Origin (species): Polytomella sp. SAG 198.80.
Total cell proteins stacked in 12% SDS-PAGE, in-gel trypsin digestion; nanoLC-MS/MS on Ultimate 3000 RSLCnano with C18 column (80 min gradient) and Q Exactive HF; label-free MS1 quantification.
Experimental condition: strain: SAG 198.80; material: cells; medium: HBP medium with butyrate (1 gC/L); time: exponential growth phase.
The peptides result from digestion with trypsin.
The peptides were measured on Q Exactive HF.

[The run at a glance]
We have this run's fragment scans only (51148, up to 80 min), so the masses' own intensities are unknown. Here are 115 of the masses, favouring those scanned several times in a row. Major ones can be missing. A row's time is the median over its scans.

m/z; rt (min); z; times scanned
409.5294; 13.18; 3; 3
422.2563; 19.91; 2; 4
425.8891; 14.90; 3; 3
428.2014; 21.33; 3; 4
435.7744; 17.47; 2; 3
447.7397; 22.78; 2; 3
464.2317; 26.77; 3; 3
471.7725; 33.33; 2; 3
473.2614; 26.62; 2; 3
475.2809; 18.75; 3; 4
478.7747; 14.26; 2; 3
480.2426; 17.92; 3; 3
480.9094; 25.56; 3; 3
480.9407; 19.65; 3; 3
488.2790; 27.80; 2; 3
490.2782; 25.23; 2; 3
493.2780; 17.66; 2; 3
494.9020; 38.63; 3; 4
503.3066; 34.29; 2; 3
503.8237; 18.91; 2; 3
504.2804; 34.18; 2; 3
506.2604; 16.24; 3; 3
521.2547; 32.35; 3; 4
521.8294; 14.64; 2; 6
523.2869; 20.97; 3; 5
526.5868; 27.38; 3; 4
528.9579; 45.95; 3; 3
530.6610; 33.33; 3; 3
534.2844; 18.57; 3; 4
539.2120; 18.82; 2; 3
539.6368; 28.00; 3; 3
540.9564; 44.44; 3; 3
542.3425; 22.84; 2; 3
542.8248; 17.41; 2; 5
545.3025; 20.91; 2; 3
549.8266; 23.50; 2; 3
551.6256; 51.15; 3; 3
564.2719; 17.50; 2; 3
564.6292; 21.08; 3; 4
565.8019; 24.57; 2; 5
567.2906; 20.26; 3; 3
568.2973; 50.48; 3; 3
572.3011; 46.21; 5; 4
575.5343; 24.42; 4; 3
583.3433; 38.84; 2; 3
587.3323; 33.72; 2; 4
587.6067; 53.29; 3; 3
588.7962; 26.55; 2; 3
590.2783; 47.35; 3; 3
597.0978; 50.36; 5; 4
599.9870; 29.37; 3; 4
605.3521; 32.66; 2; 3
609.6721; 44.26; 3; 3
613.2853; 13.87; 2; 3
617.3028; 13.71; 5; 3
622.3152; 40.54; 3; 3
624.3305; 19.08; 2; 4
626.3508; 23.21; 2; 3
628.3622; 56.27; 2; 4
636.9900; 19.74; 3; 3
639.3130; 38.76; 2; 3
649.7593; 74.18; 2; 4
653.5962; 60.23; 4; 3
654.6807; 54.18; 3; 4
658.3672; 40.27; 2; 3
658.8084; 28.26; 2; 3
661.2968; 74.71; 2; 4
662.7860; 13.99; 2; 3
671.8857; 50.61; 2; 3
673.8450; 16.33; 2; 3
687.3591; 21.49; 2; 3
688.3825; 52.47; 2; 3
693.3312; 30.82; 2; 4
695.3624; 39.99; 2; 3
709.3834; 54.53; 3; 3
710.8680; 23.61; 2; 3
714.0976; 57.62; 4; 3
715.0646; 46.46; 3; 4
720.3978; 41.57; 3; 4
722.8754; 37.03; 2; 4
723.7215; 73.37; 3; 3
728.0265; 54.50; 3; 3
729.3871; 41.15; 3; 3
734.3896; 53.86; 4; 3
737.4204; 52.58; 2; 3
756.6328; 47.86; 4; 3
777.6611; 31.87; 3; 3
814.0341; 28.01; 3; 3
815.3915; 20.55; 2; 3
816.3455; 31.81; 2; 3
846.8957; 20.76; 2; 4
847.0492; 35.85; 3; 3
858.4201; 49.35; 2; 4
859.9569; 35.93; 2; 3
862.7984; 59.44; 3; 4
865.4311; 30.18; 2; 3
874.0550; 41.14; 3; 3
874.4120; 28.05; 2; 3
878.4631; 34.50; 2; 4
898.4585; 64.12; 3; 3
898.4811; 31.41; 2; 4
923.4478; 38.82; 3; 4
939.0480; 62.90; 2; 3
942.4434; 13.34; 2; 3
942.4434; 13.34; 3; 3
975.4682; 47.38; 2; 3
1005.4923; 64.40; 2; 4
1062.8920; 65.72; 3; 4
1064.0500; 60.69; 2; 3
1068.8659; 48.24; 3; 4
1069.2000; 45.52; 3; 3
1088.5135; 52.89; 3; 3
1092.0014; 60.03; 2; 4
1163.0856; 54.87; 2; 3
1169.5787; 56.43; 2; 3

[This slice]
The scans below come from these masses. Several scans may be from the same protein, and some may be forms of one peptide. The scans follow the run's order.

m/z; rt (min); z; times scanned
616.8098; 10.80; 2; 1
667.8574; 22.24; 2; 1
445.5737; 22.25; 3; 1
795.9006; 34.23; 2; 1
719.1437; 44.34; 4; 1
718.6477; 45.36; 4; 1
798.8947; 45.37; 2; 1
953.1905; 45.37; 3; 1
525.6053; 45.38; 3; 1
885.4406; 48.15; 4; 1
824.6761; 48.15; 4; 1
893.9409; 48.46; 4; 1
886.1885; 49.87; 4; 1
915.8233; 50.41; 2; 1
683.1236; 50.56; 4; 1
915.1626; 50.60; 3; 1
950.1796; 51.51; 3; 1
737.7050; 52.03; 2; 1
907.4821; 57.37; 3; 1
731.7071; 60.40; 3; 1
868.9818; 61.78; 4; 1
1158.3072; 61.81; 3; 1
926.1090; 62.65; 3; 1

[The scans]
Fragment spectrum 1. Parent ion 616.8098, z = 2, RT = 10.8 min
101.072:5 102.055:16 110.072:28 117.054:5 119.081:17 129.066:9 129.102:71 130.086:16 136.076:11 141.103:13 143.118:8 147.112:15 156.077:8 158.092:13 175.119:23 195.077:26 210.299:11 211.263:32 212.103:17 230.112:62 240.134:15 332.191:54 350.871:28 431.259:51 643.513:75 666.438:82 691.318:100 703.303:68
Fragment annotation: y1 +K 147.11, y3 +NA 332.19, y4 +V 431.26, b2 +TQ 230.11, y1-H2O 129.10, y1-NH3 130.09, b2-H2O 212.10, Imm-Q 101.07, Imm-E 102.06
Possible identities:
1) TQEGGTEVVNAK 90%

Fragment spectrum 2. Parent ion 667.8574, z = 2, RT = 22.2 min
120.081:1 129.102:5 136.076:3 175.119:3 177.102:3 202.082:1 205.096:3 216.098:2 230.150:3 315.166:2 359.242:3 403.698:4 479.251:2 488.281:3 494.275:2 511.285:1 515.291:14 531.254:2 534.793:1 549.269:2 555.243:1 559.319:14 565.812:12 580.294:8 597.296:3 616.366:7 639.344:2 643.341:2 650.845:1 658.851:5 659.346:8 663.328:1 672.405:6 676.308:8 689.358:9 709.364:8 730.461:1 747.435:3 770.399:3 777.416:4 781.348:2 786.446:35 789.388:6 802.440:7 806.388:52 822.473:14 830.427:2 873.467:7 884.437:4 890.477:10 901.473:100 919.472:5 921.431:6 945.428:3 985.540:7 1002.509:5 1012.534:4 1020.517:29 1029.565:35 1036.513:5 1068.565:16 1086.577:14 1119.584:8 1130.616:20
Fragment annotation: y1 +R 175.12, y3 +AL 359.24, y4 +E 488.28, y5 +A 559.32, y6 +L 672.41, y7 +N 786.45, y8 +D 901.47, y9 +K 1029.57, y9^2 515.29, y10 +T 1130.62, y10^2 565.81, y11^2 +F 639.34, b2 +GF 205.10, b5 +TKD 549.27, y8-NH3 884.44, y9-NH3 1012.53, b5-H2O 531.25, a2 177.10, precursor-H2O^2 658.85, precursor-NH3^2 659.35, internal-TK 230.15, Imm-F 120.08
Possible identities:
1) GFTKDNLAEALR 99%

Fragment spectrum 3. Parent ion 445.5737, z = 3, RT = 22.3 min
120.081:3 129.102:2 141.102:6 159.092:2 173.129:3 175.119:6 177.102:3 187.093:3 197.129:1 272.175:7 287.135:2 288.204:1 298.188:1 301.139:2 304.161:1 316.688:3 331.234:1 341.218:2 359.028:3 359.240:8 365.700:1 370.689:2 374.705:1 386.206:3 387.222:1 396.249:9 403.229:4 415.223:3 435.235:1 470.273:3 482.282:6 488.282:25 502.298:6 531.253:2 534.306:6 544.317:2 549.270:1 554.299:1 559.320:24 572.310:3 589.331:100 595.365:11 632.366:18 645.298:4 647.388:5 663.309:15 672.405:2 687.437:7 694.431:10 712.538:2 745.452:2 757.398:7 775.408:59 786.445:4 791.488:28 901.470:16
Same neutral mass as scan 2, at another charge and at about the same time. Shared peaks include scan 2's b5, y1, y3, y4, y5, y6, y7 and y8.
Fragment annotation: y1 +R 175.12, y2 +L 288.20, y3 +A 359.24, y4 +E 488.28, y5 +A 559.32, y6 +L 672.41, y7 +N 786.45, y8 +D 901.47, b5 549.27, b6 +N 663.31, y4-H2O 470.27, b5-H2O 531.25, b6-H2O 645.30, a2 177.10, Imm-F 120.08
Possible identities:
1) GFTKDNLAEALR 99%

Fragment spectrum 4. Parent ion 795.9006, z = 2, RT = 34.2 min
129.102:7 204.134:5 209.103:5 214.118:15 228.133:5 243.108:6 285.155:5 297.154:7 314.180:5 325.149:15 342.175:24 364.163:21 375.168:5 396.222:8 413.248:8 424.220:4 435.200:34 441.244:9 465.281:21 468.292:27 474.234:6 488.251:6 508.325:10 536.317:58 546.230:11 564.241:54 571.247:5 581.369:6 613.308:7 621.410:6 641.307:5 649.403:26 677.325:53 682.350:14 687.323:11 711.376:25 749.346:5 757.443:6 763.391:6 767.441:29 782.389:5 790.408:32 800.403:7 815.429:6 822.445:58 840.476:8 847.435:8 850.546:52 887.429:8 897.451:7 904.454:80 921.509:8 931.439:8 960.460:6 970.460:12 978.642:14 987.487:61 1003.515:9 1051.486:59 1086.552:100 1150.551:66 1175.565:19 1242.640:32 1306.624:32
Fragment annotation: y2 +GK 204.13, y3 +C[Carbamidomethyl] 364.16, y4 +A 435.20, y5 +E 564.24, y6 +I 677.33, y7 +L 790.41, y8 +N 904.45, y9 +M[Oxidation] 1051.49, y10 +V 1150.55, b2 +VN 214.12, b3 +A 285.16, b4 +G 342.18, b5 +V 441.24, y1-H2O 129.10, y5-H2O 546.23, y8-NH3 887.43, y9-CH4SO 987.49, y10-CH4SO 1086.55, y12-CH4SO 1242.64, b4-NH3 325.15, b5-NH3 424.22, b9-NH3 897.45, a4 314.18, a5 413.25, internal-NL 228.13, internal-NAG 243.11, internal-M[Oxidation]NL 375.17, internal-VM[Oxidation]NL 474.23, internal-M[Oxidation]NLI 488.25
Possible identities:
1) VNAGVVM[Oxidation]NLIEAC[Carbamidomethyl]GK 99%

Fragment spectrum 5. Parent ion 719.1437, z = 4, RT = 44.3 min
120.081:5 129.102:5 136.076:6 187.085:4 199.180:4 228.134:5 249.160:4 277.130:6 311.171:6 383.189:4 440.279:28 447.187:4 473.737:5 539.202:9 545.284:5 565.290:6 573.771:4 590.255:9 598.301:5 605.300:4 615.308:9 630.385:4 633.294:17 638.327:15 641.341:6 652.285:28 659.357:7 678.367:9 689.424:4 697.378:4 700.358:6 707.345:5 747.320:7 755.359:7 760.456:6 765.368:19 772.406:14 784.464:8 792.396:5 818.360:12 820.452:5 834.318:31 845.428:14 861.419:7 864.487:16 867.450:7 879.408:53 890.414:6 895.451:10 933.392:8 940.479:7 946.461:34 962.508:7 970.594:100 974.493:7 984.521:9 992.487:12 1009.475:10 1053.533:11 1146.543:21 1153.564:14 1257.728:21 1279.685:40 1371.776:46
Fragment annotation: y6 689.42, y7 +A 760.46, y9 +PI 970.59, y12 +STV 1257.73, y13 +N 1371.78, y15^2 +PV 784.46, b5 539.20, b6 +I 652.29, b7 +L 765.37, b7^2 383.19, b8 +N 879.41, b9 +I 992.49, y1-H2O 129.10, b8-H2O 861.42, b9-H2O 974.49, internal-NPV 311.17
Possible identities:
1) HC[Carbamidomethyl]P[Oxidation]GAILNIISNPVNSTVPIAAETLKK 35%

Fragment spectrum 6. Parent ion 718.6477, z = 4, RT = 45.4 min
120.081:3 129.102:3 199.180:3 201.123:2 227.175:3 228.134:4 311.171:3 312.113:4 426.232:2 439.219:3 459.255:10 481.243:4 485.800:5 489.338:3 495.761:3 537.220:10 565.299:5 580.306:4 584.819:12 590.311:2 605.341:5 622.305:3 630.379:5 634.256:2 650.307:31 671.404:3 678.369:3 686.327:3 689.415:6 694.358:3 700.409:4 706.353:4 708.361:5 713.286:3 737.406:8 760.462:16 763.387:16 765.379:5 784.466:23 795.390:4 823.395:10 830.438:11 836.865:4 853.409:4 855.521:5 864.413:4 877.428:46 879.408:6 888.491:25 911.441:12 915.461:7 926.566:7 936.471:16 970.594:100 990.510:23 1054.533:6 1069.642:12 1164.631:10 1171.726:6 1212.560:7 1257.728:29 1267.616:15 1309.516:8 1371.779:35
Fragment annotation: y4 489.34, y6 +AE 689.42, y7 +A 760.46, y9 +PI 970.59, y9^2 485.80, y10 +V 1069.64, y12 +ST 1257.73, y13 +N 1371.78, y15^2 +PV 784.47, b2 +HC[Propionamide] 312.11, b5 +PGA 537.22, b6 +I 650.31, b7 +L 763.39, b8 +N 877.43, b8^2 439.22, b9 +I 990.51, b9^2 495.76, y1-H2O 129.10, y6-H2O 671.40, y8-H2O 855.52, internal-IL-CO 199.18, internal-IS 201.12, internal-IL 227.18, internal-LN 228.13, internal-NPV 311.17
Possible identities:
1) HC[Propionamide]PGAILNIISNPVNSTVPIAAETLKK 70%

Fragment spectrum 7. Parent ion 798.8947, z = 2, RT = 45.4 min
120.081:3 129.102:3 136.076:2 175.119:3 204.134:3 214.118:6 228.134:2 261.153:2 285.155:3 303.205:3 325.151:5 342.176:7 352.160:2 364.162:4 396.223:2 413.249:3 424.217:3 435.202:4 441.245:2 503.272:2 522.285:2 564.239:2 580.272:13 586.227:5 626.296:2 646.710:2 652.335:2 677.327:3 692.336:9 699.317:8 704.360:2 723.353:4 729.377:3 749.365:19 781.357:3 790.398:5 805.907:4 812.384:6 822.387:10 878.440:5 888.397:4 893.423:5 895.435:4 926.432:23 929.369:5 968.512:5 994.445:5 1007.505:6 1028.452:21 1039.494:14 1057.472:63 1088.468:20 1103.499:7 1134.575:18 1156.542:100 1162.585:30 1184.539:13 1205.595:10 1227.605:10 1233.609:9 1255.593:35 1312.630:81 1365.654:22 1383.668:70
Against scan 4, this peptide measures about 5.99 Da heavier. Recurring here: that scan's b2, b3, b4, b5, y2, y3 and y4. Moved by the same mass: scan 4's y9 to 1057.47, y10 to 1156.54.
Fragment annotation: y2 +GK 204.13, y3 +C[Carbamidomethyl] 364.16, y4 +A 435.20, y5 +E[Cation:Na] 586.23, y6 +I 699.32, y7 +L 812.38, y8 +N 926.43, y9 +M 1057.47, y10 +V 1156.54, y11 +V 1255.59, y12 +G 1312.63, y13 +A 1383.67, y13^2 692.34, y14^2 +N 749.37, b2 +VN 214.12, b3 +A 285.16, b4 +G 342.18, b5 +V 441.25, b11 1162.59, b12 +A 1233.61, y1-H2O 129.10, y13-H2O 1365.65, b4-NH3 325.15, b5-NH3 424.22, a5 413.25, internal-NL 228.13
Possible identities:
1) VNAGVVMNLIEAC[Carbamidomethyl]GK with a sodium ion in place of a proton (+21.982 Da); the site is not settled 90%

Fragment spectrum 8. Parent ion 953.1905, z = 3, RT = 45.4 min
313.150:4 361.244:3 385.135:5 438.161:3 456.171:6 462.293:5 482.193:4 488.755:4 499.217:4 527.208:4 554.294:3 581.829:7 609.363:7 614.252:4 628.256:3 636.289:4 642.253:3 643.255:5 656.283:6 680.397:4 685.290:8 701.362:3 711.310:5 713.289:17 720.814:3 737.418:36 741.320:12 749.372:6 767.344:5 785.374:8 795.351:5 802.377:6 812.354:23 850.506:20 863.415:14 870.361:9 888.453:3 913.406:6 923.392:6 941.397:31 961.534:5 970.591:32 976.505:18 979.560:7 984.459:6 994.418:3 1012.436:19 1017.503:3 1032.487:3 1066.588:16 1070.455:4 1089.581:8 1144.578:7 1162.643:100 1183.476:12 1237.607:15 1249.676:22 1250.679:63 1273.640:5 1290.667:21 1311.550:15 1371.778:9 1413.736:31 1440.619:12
Fragment annotation: y9 970.59, y13 1371.78, b6 636.29, b7 +L 749.37, b8 +N 863.42, b9 +I 976.51, b9^2 488.76, b10 +I 1089.58, b12 +SN 1290.67, b12-NH3 1273.64
Possible identities:
1) HC[Carbamidomethyl]PGAILNIISNPVNSTVPIAAETLKK 90%

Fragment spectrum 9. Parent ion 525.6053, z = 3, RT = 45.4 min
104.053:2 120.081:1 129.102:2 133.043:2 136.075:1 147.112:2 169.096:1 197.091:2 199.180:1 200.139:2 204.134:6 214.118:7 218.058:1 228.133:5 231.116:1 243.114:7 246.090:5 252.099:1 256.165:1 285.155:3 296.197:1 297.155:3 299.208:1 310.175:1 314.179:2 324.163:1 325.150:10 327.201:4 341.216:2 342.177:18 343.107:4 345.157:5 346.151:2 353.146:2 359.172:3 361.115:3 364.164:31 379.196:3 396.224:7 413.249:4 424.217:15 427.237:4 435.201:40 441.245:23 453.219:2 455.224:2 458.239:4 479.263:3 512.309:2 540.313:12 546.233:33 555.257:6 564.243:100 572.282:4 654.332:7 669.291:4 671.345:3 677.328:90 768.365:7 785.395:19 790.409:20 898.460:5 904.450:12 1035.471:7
Against scan 4, this peptide measures about 15.99 Da lighter. The peaks in common include that scan's b5, y2, y3, y4, y5, y6, y7 and y8.
Fragment annotation: y1 +K 147.11, y2 +G 204.13, y3 +C[Carbamidomethyl] 364.16, y4 +A 435.20, y5 +E 564.24, y6 +I 677.33, y7 +L 790.41, y8 +N 904.45, b2 +VN 214.12, b3 +A 285.16, b4 +G 342.18, b5 +V 441.25, b6 +V 540.31, b8 +MN 785.40, y1-H2O 129.10, y3-H2O 346.15, y5-H2O 546.23, b2-NH3 197.09, b4-H2O 324.16, b4-NH3 325.15, b5-NH3 424.22, b7-NH3 654.33, b8-NH3 768.37, a5 413.25, internal-NL-CO 200.14, internal-C[Carbamidomethyl]G 218.06, internal-NL 228.13, internal-VM 231.12, internal-MN 246.09, internal-GVV 256.17, internal-AGVV 327.20, internal-NLI 341.22, internal-EAC[Carbamidomethyl]-H2O 343.11, internal-VMN 345.16, internal-MNL 359.17, internal-EAC[Carbamidomethyl] 361.12, internal-VMNL 458.24, Imm-M 104.05, Imm-C(cam) 133.04
Possible identities:
1) VNAGVVMNLIEAC[Carbamidomethyl]GK 99%

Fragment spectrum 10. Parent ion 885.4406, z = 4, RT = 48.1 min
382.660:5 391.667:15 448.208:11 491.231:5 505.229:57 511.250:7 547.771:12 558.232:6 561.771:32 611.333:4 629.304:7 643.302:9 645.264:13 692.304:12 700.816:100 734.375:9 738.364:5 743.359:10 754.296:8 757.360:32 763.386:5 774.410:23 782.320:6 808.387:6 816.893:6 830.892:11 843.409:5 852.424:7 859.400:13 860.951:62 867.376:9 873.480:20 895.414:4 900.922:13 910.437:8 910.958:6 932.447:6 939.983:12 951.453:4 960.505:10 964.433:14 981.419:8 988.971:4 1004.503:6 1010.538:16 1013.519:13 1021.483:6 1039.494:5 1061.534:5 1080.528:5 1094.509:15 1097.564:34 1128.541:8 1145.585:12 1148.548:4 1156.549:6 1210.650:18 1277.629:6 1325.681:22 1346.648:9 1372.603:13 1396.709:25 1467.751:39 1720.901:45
Fragment annotation: y7 774.41, y8 +V 873.48, y9 +H 1010.54, y10 +S 1097.56, y11 +I 1210.65, y12 +D 1325.68, y13 +A 1396.71, y14 +A 1467.75, y14^2 734.38, y17 +PGV 1720.90, y17^2 860.95, y19^2 +GT 939.98, y20^2 +F 1013.52, b5 558.23, b6 +S 645.26, b7 +H 782.32, b7^2 391.67, b8 +L 895.41, b8^2 448.21, b9^2 +N 505.23, b10^2 +L 561.77, b11^2 +Y 643.30, b12^2 +D 700.82, b13^2 +L 757.36, b14^2 +F 830.89, b15^2 +G 859.40, y10-NH3 1080.53, y20-H2O^2 1004.50, y21-NH3^2 1061.53, b7-H2O^2 382.66, b12-NH3^2 692.30, b16-H2O^2 900.92, b22-NH3^2 1156.55, internal-PGVAAD 511.25
Possible identities:
1) M[Oxidation]NS[Dehydrated]QVSHLNLYDLFGTPGVAADISHVNTNAQVK 55%
2) M[Oxidation]NSQVS[Dehydrated]HLNLYDLFGTPGVAADISHVNTNAQVK 25%
Localization is not certain.

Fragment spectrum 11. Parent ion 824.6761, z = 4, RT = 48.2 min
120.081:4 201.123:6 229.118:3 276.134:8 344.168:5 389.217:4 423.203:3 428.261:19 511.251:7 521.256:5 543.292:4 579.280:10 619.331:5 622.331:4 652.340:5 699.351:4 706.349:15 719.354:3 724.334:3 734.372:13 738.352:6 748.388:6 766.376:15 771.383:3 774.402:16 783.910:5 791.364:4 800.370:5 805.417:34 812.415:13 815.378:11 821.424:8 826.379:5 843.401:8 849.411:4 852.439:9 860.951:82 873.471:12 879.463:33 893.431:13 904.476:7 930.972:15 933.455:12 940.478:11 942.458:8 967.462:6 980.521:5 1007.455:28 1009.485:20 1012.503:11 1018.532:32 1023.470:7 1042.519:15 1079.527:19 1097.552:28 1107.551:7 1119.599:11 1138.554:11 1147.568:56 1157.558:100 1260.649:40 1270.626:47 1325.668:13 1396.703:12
Fragment annotation: y7 774.40, y8 +V 873.47, y10 +SH 1097.55, y12 +DI 1325.67, y13 +A 1396.70, y14^2 +A 734.37, y15^2 +V 783.91, y16^2 +G 812.42, y17^2 +P 860.95, b6 652.34, b7 +N 766.38, b8 +L 879.46, b9 +Y 1042.52, b10 +D 1157.56, b10^2 579.28, b11 +L 1270.63, y17-NH3^2 852.44, y19-H2O^2 930.97, internal-IS 201.12, internal-DL 229.12, Imm-F 120.08
Possible identities:
1) SQVSHLNLYDLFGTPGVAADISHVNTNAQVK 99%

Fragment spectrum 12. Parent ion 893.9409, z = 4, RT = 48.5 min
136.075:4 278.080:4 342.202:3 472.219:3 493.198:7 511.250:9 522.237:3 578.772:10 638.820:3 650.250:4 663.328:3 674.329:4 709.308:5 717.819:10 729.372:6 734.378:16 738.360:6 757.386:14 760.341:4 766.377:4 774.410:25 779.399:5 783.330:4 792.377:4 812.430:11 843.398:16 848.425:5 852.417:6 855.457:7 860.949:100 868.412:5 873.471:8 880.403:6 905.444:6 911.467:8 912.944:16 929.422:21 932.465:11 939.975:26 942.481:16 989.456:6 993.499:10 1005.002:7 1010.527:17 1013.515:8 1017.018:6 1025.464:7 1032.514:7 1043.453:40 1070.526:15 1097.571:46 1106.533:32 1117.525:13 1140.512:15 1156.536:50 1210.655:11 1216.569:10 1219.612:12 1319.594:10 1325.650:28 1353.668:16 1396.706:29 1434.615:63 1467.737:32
Against scan 11, this peptide measures about 277.06 Da heavier. Shared peaks include scan 11's y7, y8, y10, y13, y14^2, y16^2 and y17^2. Moved by the same mass, divided by the ion's charge: that scan's b7 to 1043.45 (b9 here), b8 to 1156.54 (b10 here), b9 to 1319.59 (b11 here), b10 to 1434.62 (b12 here), b10^2 to 717.82 (b12^2 here).
Fragment annotation: y7 774.41, y8 +V 873.47, y9 +H 1010.53, y10 +S 1097.57, y11 +I 1210.66, y13 +AD 1396.71, y14 +A 1467.74, y14^2 734.38, y16^2 +GV 812.43, y17^2 +P 860.95, y18^2 +T 911.47, y19^2 +G 939.98, y20^2 +F 1013.52, b2 +M[Dioxidation]N 278.08, b8 929.42, b9 +N 1043.45, b9^2 522.24, b10 +L 1156.54, b10^2 578.77, b11 +Y 1319.59, b12 +D 1434.62, b12^2 717.82, y7-NH3 757.39, y8-H2O 855.46, y9-NH3 993.50, y20-NH3^2 1005.00, b9-H2O 1025.46, b12-NH3^2 709.31, internal-PGVAAD 511.25, Imm-Y 136.08
Possible identities:
1) M[Dioxidation]NSQVSHLNLYDLFGTPGVAADISHVNTNAQVK 85%

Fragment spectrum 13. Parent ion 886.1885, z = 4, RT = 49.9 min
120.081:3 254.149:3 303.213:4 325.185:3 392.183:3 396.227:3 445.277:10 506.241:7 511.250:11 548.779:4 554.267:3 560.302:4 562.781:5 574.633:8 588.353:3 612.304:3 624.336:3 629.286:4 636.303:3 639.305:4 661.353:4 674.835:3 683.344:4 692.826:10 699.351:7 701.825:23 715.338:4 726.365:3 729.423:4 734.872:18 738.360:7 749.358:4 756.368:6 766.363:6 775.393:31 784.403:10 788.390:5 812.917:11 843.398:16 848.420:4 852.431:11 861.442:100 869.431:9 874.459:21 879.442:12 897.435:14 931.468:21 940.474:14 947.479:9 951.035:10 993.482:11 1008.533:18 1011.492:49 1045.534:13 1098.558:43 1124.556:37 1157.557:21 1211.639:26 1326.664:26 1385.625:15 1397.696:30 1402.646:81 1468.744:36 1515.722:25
Fragment annotation: y4 445.28, y5 +N[Deamidated] 560.30, y6 +T 661.35, y7 +N 775.39, y8 +V 874.46, y10 +SH 1098.56, y11 +I 1211.64, y12 +D 1326.66, y13 +A 1397.70, y13^2 699.35, y14 +A 1468.74, y14^2 734.87, y15^2 +V 784.40, y16^2 +G 812.92, y17^2 +P 861.44, y17^3 574.63, y19^2 +GT 940.47, b8 897.44, b9^2 +N 506.24, b10 +L 1124.56, b10^2 562.78, b12 +YD 1402.65, b12^2 701.83, b13 +L 1515.72, y14-NH3^2 726.37, y17-H2O^2 852.43, y19-H2O^2 931.47, b10-NH3^2 554.27, b12-NH3 1385.63, b12-H2O^2 692.83, b13-H2O^2 749.36, b22-NH3^2 1157.56, a8 869.43, internal-PGV 254.15, internal-PGVA 325.19, internal-LYD 392.18, internal-PGVAA 396.23, internal-PGVAAD 511.25, Imm-F 120.08
Possible identities:
1) MNSQVSHLNLYDLFGTPGVAADISHVNTN[Deamidated]AQVK 98%

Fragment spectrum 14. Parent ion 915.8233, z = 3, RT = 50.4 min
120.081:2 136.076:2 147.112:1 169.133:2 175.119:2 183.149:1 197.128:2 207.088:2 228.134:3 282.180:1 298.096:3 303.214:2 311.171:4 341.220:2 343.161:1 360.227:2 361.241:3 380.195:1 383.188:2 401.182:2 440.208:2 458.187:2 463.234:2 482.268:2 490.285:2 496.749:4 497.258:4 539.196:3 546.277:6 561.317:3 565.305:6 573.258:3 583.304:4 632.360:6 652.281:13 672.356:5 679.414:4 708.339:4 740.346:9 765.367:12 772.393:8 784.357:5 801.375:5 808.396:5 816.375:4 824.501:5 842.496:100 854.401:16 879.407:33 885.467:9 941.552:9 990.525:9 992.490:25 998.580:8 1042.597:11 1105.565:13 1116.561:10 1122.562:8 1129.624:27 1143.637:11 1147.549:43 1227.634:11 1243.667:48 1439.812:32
Fragment annotation: y1 +K 147.11, y3 +TL 361.24, y4 +E 490.29, y5 +A 561.32, y6 +A 632.36, y8 +PI 842.50, y9 +V 941.55, y10 +T 1042.60, y11 +S 1129.62, y12 +N 1243.67, y14 +PV 1439.81, b2 +HC[Carbamidomethyl] 298.10, b5 +P[Oxidation]GA 539.20, b6 +I 652.28, b7 +L 765.37, b7^2 383.19, b8 +N 879.41, b8^2 440.21, b9 +I 992.49, b9^2 496.75, b10 +I 1105.57, y8-H2O 824.50, internal-PV-CO 169.13, internal-PV 197.13, internal-LN 228.13, internal-PIA 282.18, internal-NPV 311.17, internal-PIAAET 583.30
Possible identities:
1) HC[Carbamidomethyl]P[Oxidation]GAILNIISNPVNSTVPIAAETLK 70%

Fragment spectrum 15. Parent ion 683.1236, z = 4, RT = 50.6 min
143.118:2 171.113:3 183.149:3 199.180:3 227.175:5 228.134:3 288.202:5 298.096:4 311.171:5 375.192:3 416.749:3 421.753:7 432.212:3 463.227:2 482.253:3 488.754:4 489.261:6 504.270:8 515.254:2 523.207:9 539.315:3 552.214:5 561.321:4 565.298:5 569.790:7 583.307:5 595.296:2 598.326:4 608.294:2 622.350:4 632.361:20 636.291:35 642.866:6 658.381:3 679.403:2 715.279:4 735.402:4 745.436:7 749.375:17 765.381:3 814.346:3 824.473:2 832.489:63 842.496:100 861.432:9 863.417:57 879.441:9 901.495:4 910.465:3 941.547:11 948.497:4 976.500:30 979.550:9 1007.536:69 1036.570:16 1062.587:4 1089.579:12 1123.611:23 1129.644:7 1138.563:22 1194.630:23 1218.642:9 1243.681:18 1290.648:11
Relative to scan 8, this peptide measures about 128.08 Da lighter. Recurring here: that scan's b6, b7, b8, b9, b9^2, b10 and b12. Moved by the same mass: scan 8's y9 to 842.50 (y8 here), y13 to 1243.68 (y12 here).
Fragment annotation: y5 561.32, y6 +A 632.36, y7 +I 745.44, y8 +P 842.50, y8^2 421.75, y11 +STV 1129.64, y12 +N 1243.68, y12^2 622.35, b2 +HC[Carbamidomethyl] 298.10, b5 +PGA 523.21, b6 +I 636.29, b7 +L 749.38, b7^2 375.19, b8 +N 863.42, b8^2 432.21, b9 +I 976.50, b9^2 488.75, b10 +I 1089.58, b12 +SN 1290.65, a6 608.29, internal-IL-CO 199.18, internal-IL 227.18, internal-LN 228.13, internal-NPV 311.17, internal-PIAAET 583.31
Possible identities:
1) HC[Carbamidomethyl]PGAILNIISNPVNSTVPIAAETLK 99%

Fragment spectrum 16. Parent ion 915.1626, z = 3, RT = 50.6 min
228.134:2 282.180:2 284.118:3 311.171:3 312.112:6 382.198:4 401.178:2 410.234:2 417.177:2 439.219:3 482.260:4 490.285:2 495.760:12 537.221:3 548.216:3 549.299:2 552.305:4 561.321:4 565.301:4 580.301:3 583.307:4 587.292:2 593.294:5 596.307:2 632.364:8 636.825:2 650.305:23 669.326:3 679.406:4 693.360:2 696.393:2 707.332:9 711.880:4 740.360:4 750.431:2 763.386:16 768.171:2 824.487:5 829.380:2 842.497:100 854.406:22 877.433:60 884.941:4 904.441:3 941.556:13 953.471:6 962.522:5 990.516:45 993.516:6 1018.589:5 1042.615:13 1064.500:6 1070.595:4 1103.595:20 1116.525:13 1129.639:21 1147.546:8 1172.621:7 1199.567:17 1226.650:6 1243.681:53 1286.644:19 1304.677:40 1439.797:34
Compared with scan 15, the neutral mass is about 14.00 Da heavier. The peaks in common include that scan's y5, y6, y8, y11 and y12. Moved by the same mass, divided by the ion's charge: scan 15's b6 to 650.31, b7 to 763.39, b7^2 to 382.20, b8 to 877.43, b8^2 to 439.22.
Fragment annotation: y4 490.29, y5 +A 561.32, y6 +A 632.36, y8 +PI 842.50, y9 +V 941.56, y10 +T 1042.62, y11 +S 1129.64, y12 +N 1243.68, y14 +PV 1439.80, b2 +HC[Propionamide] 312.11, b5 +PGA 537.22, b6 +I 650.31, b7 +L 763.39, b7^2 382.20, b8 +N 877.43, b8^2 439.22, b9 +I 990.52, b9^2 495.76, b10 +I 1103.60, b10^2 552.31, b12 +SN 1304.68, y8-H2O 824.49, y12-NH3 1226.65, b11-H2O 1172.62, b12-H2O 1286.64, a2 284.12, a9 962.52, internal-LN 228.13, internal-PIA 282.18, internal-NPV 311.17, internal-PIAAE 482.26, internal-PIAAET 583.31
Possible identities:
1) HC[Propionamide]PGAILNIISNPVNSTVPIAAETLK 75%

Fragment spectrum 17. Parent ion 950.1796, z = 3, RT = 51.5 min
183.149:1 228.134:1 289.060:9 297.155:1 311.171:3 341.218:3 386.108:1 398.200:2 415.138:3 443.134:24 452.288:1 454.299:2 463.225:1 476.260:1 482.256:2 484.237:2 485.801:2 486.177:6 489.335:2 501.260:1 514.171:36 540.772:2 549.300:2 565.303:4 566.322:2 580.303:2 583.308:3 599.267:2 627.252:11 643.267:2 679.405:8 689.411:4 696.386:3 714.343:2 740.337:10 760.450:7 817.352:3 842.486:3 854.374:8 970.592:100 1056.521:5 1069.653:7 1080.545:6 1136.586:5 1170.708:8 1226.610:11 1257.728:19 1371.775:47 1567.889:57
Compared with scan 8, this peptide measures about 9.03 Da lighter. Shared peaks include that scan's y9 and y13. Shifted by that mass, divided by the ion's charge: scan 8's b6 to 627.25, b7 to 740.34, b8 to 854.37, b9^2 to 484.24, b10 to 1080.55.
Fragment annotation: y4 489.34, y6 +AE 689.41, y7 +A 760.45, y9 +PI 970.59, y9^2 485.80, y10 +V 1069.65, y11 +T 1170.71, y12 +S 1257.73, y13 +N 1371.78, y15 +PV 1567.89, b2 +HC[Trioxidation] 289.06, b3 +P 386.11, b4 +G 443.13, b5 +A 514.17, b6 +I 627.25, b7 +L 740.34, b8 +N 854.37, b9^2 +I 484.24, b10 +I 1080.55, b10^2 540.77, a4 415.14, a5 486.18, internal-LN 228.13, internal-NPV 311.17, internal-ILN 341.22, internal-SNPV 398.20, internal-ILNI 454.30, internal-PIAAE 482.26, internal-PGAILN 566.32, internal-PIAAET 583.31
Possible identities:
1) HC[Trioxidation]PGAILNIISNPVNSTVPIAAETLKK 90%

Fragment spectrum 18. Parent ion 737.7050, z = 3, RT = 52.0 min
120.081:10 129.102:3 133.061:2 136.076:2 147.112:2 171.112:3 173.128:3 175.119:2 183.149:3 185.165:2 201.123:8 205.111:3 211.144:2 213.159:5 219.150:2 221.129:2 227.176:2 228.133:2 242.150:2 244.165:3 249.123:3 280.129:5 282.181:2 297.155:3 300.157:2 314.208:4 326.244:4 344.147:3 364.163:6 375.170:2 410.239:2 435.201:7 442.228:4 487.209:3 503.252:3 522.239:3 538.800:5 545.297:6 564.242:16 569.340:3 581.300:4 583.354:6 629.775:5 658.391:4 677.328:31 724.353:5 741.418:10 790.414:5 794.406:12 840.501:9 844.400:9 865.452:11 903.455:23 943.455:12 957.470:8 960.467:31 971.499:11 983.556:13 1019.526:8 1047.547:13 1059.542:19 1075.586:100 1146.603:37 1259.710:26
Fragment annotation: y1 +K 147.11, y3 +C[Carbamidomethyl]G 364.16, y4 +A 435.20, y5 +E 564.24, y6 +I 677.33, y7 +L 790.41, y19^2 1047.55, b3 +DDL 344.15, b8 903.46, b9 +G 960.47, b10 +V 1059.54, y1-H2O 129.10, b9-NH3 943.46, internal-AGV 228.13, internal-M[Oxidation]NL 375.17, Imm-F 120.08
Possible identities:
1) DDLFKVNAGVVM[Oxidation]NLIEAC[Carbamidomethyl]GK via the M+2 peak 95%

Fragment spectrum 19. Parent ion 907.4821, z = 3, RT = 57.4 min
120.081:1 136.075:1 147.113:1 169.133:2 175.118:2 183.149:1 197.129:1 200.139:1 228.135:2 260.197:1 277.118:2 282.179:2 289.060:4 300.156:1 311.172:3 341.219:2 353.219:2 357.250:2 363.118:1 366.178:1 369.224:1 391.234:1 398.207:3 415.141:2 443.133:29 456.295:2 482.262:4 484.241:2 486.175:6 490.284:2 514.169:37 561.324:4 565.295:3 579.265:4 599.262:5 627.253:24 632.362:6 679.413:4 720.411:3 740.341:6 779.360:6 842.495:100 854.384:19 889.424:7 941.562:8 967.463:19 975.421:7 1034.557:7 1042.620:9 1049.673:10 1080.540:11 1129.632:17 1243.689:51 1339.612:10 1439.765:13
Compared with scan 15, this peptide measures about 9.04 Da lighter. The peaks in common include scan 15's y5, y6, y8, y11 and y12. Moved by the same mass: scan 15's b2 to 289.06, b5 to 514.17, b6 to 627.25, b7 to 740.34, b8 to 854.38.
Fragment annotation: y1 +K 147.11, y2 +L 260.20, y4 +ET 490.28, y5 +A 561.32, y6 +A 632.36, y8 +PI 842.50, y9 +V 941.56, y10 +T 1042.62, y11 +S 1129.63, y12 +N 1243.69, y14^2 +PV 720.41, b2 +HC[Trioxidation] 289.06, b4 +PG 443.13, b5 +A 514.17, b6 +I 627.25, b7 +L 740.34, b8 +N 854.38, b9 +I 967.46, b9^2 484.24, b10 +I 1080.54, a4 415.14, a5 486.18, a6 599.26, internal-PV-CO 169.13, internal-PV 197.13, internal-LN-CO 200.14, internal-LN 228.14, internal-PIA 282.18, internal-NPV 311.17, internal-ILN 341.22, internal-PIAA 353.22, internal-PIAAE 482.26
Possible identities:
1) HC[Trioxidation]PGAILNIISNPVNSTVPIAAETLK 85%

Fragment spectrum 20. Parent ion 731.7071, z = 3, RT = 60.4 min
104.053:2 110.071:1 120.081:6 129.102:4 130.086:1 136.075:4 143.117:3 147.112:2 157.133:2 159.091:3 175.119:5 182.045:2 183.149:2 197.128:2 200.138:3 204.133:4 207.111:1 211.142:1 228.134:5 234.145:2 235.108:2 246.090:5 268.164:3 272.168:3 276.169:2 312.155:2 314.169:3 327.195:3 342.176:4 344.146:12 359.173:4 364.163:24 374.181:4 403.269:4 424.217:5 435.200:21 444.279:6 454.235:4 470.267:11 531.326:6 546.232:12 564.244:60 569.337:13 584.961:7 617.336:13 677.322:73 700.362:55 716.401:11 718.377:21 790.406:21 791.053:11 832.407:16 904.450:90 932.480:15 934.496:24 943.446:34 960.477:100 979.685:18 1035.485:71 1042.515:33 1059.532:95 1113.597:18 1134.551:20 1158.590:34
Relative to scan 9, this peptide measures about 618.31 Da heavier. The peaks in common include that scan's y1, y2, y3, y4, y5, y6, y7 and y8. Shifted by that mass: that scan's b2 to 832.41 (b7 here), b4 to 960.48 (b9 here), b5 to 1059.53 (b10 here).
Fragment annotation: y1 +K 147.11, y2 +G 204.13, y3 +C[Carbamidomethyl] 364.16, y4 +A 435.20, y5 +E 564.24, y6 +I 677.32, y7 +L 790.41, y8 +N 904.45, y9 +M 1035.49, y10 +V 1134.55, b3 +DDL 344.15, b6 +FKV 718.38, b7 +N 832.41, b9 +AG 960.48, b10 +V 1059.53, b11 +V 1158.59, y1-H2O 129.10, y1-NH3 130.09, y5-H2O 546.23, b6-H2O 700.36, b9-NH3 943.45, b10-NH3 1042.52, a9 932.48, internal-NL-CO 200.14, internal-NL 228.13, internal-MN 246.09, internal-FK 276.17, internal-IEA 314.17, internal-VNAG 342.18, internal-MNL 359.17, Imm-M 104.05, Imm-F 120.08
Possible identities:
1) DDLFKVNAGVVMNLIEAC[Carbamidomethyl]GK 99%

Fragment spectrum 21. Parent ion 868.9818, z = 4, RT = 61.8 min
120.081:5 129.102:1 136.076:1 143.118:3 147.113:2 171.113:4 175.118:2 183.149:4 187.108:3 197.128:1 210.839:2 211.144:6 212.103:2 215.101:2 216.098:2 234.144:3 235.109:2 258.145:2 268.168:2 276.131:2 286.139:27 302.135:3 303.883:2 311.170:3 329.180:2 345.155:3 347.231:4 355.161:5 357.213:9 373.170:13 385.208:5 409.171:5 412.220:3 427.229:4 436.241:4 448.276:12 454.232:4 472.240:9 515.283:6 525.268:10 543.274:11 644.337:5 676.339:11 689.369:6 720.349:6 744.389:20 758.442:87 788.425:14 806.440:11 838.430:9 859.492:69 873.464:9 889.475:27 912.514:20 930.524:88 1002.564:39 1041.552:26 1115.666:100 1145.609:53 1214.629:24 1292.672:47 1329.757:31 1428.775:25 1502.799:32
Fragment annotation: y1 +K 147.11, y2 +S 234.14, y3 +L 347.23, y4 +T 448.28, y7 +PNV 758.44, y8 +T 859.49, y9 +A 930.52, y11 +SQ 1145.61, y12 +F 1292.67, y14 +PL 1502.80, b2 +GL 171.11, b3 +D 286.14, b4 +V 385.21, b5 +S 472.24, b6 +A 543.27, b16^2 744.39, y1-H2O 129.10, y9-H2O 912.51, y10-NH3 1041.55, b5-H2O 454.23, b6-H2O 525.27, b9-H2O 838.43, a2 143.12, a3 258.15, a4 357.21, a6 515.28, internal-LP-CO 183.15, internal-VS 187.11, internal-VP 197.13, internal-LP 211.14, internal-PN 212.10, internal-DV 215.10, internal-SQ 216.10, internal-FS 235.11, internal-DVS 302.14, internal-PNV 311.17, internal-AGVT 329.18, internal-DVSA 373.17, internal-TPNV 412.22, internal-PLFSQA 644.34, Imm-F 120.08
Possible identities:
1) GLDVSAVDVPVIGGHAGVTILPLFSQATPNVTLSK 90%

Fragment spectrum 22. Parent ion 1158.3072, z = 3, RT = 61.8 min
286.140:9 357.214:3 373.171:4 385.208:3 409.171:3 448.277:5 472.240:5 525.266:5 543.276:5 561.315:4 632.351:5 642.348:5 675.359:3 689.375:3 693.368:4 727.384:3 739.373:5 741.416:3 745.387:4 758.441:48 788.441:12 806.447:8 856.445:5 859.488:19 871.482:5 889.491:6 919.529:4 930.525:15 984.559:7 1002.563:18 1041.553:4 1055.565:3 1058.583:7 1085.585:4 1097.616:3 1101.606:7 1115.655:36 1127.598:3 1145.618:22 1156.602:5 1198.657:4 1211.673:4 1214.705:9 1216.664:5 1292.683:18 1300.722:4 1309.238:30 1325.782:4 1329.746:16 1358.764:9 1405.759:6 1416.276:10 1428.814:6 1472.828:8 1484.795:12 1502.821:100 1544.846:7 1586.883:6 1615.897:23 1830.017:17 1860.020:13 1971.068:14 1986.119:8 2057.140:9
Same neutral mass as scan 21, in a different charge state and at about the same time. Recurring here: that scan's b6, y4, y7, y8, y9, y11, y12 and y14.
Fragment annotation: y4 448.28, y7 +PNV 758.44, y8 +T 859.49, y9 +A 930.53, y10 +Q 1058.58, y11 +S 1145.62, y12 +F 1292.68, y13 +L 1405.76, y14 +P 1502.82, y15 +L 1615.90, y17 +TI 1830.02, y19 +GV 1986.12, y20 +A 2057.14, y21^2 +H 1097.62, y26^2 1309.24, y27^2 +V 1358.76, y28^2 +D 1416.28, y31^2 +SAV 1544.85, y33^3 +DV 1101.61, b3 +GLD 286.14, b4 +V 385.21, b5 +S 472.24, b6 +A 543.28, b7 +V 642.35, b9 +DV 856.45, b21 1971.07, y7-NH3 741.42, y10-NH3 1041.55, y11-H2O 1127.60, y14-H2O 1484.80, y19-H2O^2 984.56, y26-NH3^2 1300.72, b6-H2O 525.27, a4 357.21, internal-DVSA 373.17, internal-PVIGGH 561.32
Possible identities:
1) GLDVSAVDVPVIGGHAGVTILPLFSQATPNVTLSK 99%

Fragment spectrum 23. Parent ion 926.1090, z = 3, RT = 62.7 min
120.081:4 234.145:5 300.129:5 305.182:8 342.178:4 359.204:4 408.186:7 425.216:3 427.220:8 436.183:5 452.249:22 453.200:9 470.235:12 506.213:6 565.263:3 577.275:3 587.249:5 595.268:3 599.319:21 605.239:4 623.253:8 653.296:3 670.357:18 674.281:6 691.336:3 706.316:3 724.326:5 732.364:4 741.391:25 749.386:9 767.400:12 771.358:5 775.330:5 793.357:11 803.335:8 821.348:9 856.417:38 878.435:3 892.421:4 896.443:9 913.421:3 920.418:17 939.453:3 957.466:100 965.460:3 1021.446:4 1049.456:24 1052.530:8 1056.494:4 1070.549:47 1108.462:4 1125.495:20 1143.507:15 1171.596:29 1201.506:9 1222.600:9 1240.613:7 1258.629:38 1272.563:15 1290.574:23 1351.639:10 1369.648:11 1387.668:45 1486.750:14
Fragment annotation: y2 +SK 234.15, y3 +A 305.18, y4 +F 452.25, y5 +F 599.32, y6 +A 670.36, y7 +A 741.39, y8 +D 856.42, y9 +T 957.47, y10 +L 1070.55, y11 +T 1171.60, y12 +S 1258.63, y13 +E 1387.67, y14 +V 1486.75, b4 342.18, b5 +Q 470.24, b8 +PTV 767.40, b9 +E 896.44, b11 +C[Carbamidomethyl]S 1143.51, b12 +F 1290.57, y9-H2O 939.45, y10-H2O 1052.53, y12-H2O 1240.61, y13-H2O 1369.65, y25-NH3^2 1351.64, b8-H2O 749.39, b9-H2O 878.44, b11-H2O 1125.50, b12-H2O 1272.56, internal-NGQ 300.13, internal-PTVE 427.22, internal-PTVEC[Carbamidomethyl] 587.25, internal-PTVEC[Carbamidomethyl]S 674.28, Imm-F 120.08
Possible identities:
1) GLNGQPTVEC[Carbamidomethyl]SFVESTLTDAAFFASK 99%

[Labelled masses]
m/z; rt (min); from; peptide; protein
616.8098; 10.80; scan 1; TQEGGTEVVNAK; Malate dehydrogenase (A0A6U0Y689)
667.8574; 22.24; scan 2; GFTKDNLAEALR; Malate dehydrogenase (A0A6U0Y689)
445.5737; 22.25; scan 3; GFTKDNLAEALR; Malate dehydrogenase (A0A6U0Y689)
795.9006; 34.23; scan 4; VNAGVVM[Oxidation]NLIEAC[Carbamidomethyl]GK; Malate dehydrogenase (A0A6U0Y689)
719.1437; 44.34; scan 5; HC[Carbamidomethyl]P[Oxidation]GAILNIISNPVNSTVPIAAETLKK (only a guess); Malate dehydrogenase (A0A6U0Y689), if the peptide is right
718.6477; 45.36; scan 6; HC[Propionamide]PGAILNIISNPVNSTVPIAAETLKK (uncertain); Malate dehydrogenase (A0A6U0Y689), if the peptide is right
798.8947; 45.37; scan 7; VNAGVVMNLIEAC[Carbamidomethyl]GK + a sodium ion in place of a proton (+21.982 Da) (site open); Malate dehydrogenase (A0A6U0Y689)
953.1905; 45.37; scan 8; HC[Carbamidomethyl]PGAILNIISNPVNSTVPIAAETLKK; Malate dehydrogenase (A0A6U0Y689)
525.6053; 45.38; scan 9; VNAGVVMNLIEAC[Carbamidomethyl]GK; Malate dehydrogenase (A0A6U0Y689)
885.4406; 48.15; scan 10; M[Oxidation]NS[Dehydrated]QVSHLNLYDLFGTPGVAADISHVNTNAQVK (site uncertain); Malate dehydrogenase (A0A6U0Y689)
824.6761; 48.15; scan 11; SQVSHLNLYDLFGTPGVAADISHVNTNAQVK; Malate dehydrogenase (A0A6U0Y689)
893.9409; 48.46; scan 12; M[Dioxidation]NSQVSHLNLYDLFGTPGVAADISHVNTNAQVK; Malate dehydrogenase (A0A6U0Y689)
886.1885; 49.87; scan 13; MNSQVSHLNLYDLFGTPGVAADISHVNTN[Deamidated]AQVK; Malate dehydrogenase (A0A6U0Y689)
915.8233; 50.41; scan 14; HC[Carbamidomethyl]P[Oxidation]GAILNIISNPVNSTVPIAAETLK (uncertain); Malate dehydrogenase (A0A6U0Y689), if the peptide is right
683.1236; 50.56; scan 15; HC[Carbamidomethyl]PGAILNIISNPVNSTVPIAAETLK; Malate dehydrogenase (A0A6U0Y689)
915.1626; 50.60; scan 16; HC[Propionamide]PGAILNIISNPVNSTVPIAAETLK (uncertain); Malate dehydrogenase (A0A6U0Y689), if the peptide is right
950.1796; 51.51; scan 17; HC[Trioxidation]PGAILNIISNPVNSTVPIAAETLKK; Malate dehydrogenase (A0A6U0Y689)
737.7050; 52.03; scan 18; DDLFKVNAGVVM[Oxidation]NLIEAC[Carbamidomethyl]GK via the M+2 peak; Malate dehydrogenase (A0A6U0Y689)
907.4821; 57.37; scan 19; HC[Trioxidation]PGAILNIISNPVNSTVPIAAETLK; Malate dehydrogenase (A0A6U0Y689)
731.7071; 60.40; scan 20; DDLFKVNAGVVMNLIEAC[Carbamidomethyl]GK; Malate dehydrogenase (A0A6U0Y689)
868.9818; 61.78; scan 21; GLDVSAVDVPVIGGHAGVTILPLFSQATPNVTLSK; Malate dehydrogenase (A0A6U0Y689)
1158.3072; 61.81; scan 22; GLDVSAVDVPVIGGHAGVTILPLFSQATPNVTLSK; Malate dehydrogenase (A0A6U0Y689)
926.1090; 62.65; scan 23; GLNGQPTVEC[Carbamidomethyl]SFVESTLTDAAFFASK; Malate dehydrogenase (A0A6U0Y689)

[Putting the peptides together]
- Scans 1, 2, 3, 4, 7, 8, 9, 10, 11, 12, 13, 15, 17, 18, 19, 20, 21, 22 and 23: 10 peptides of Malate dehydrogenase (PPAR00522_LOCUS17819, A0A6U0Y689, Polytomella parva). These scans cover residues 46-90, 110-156, 185-219, 229-240 and 264-289 of its 335 residues. Scans 5, 6, 14 and 16 may belong here too.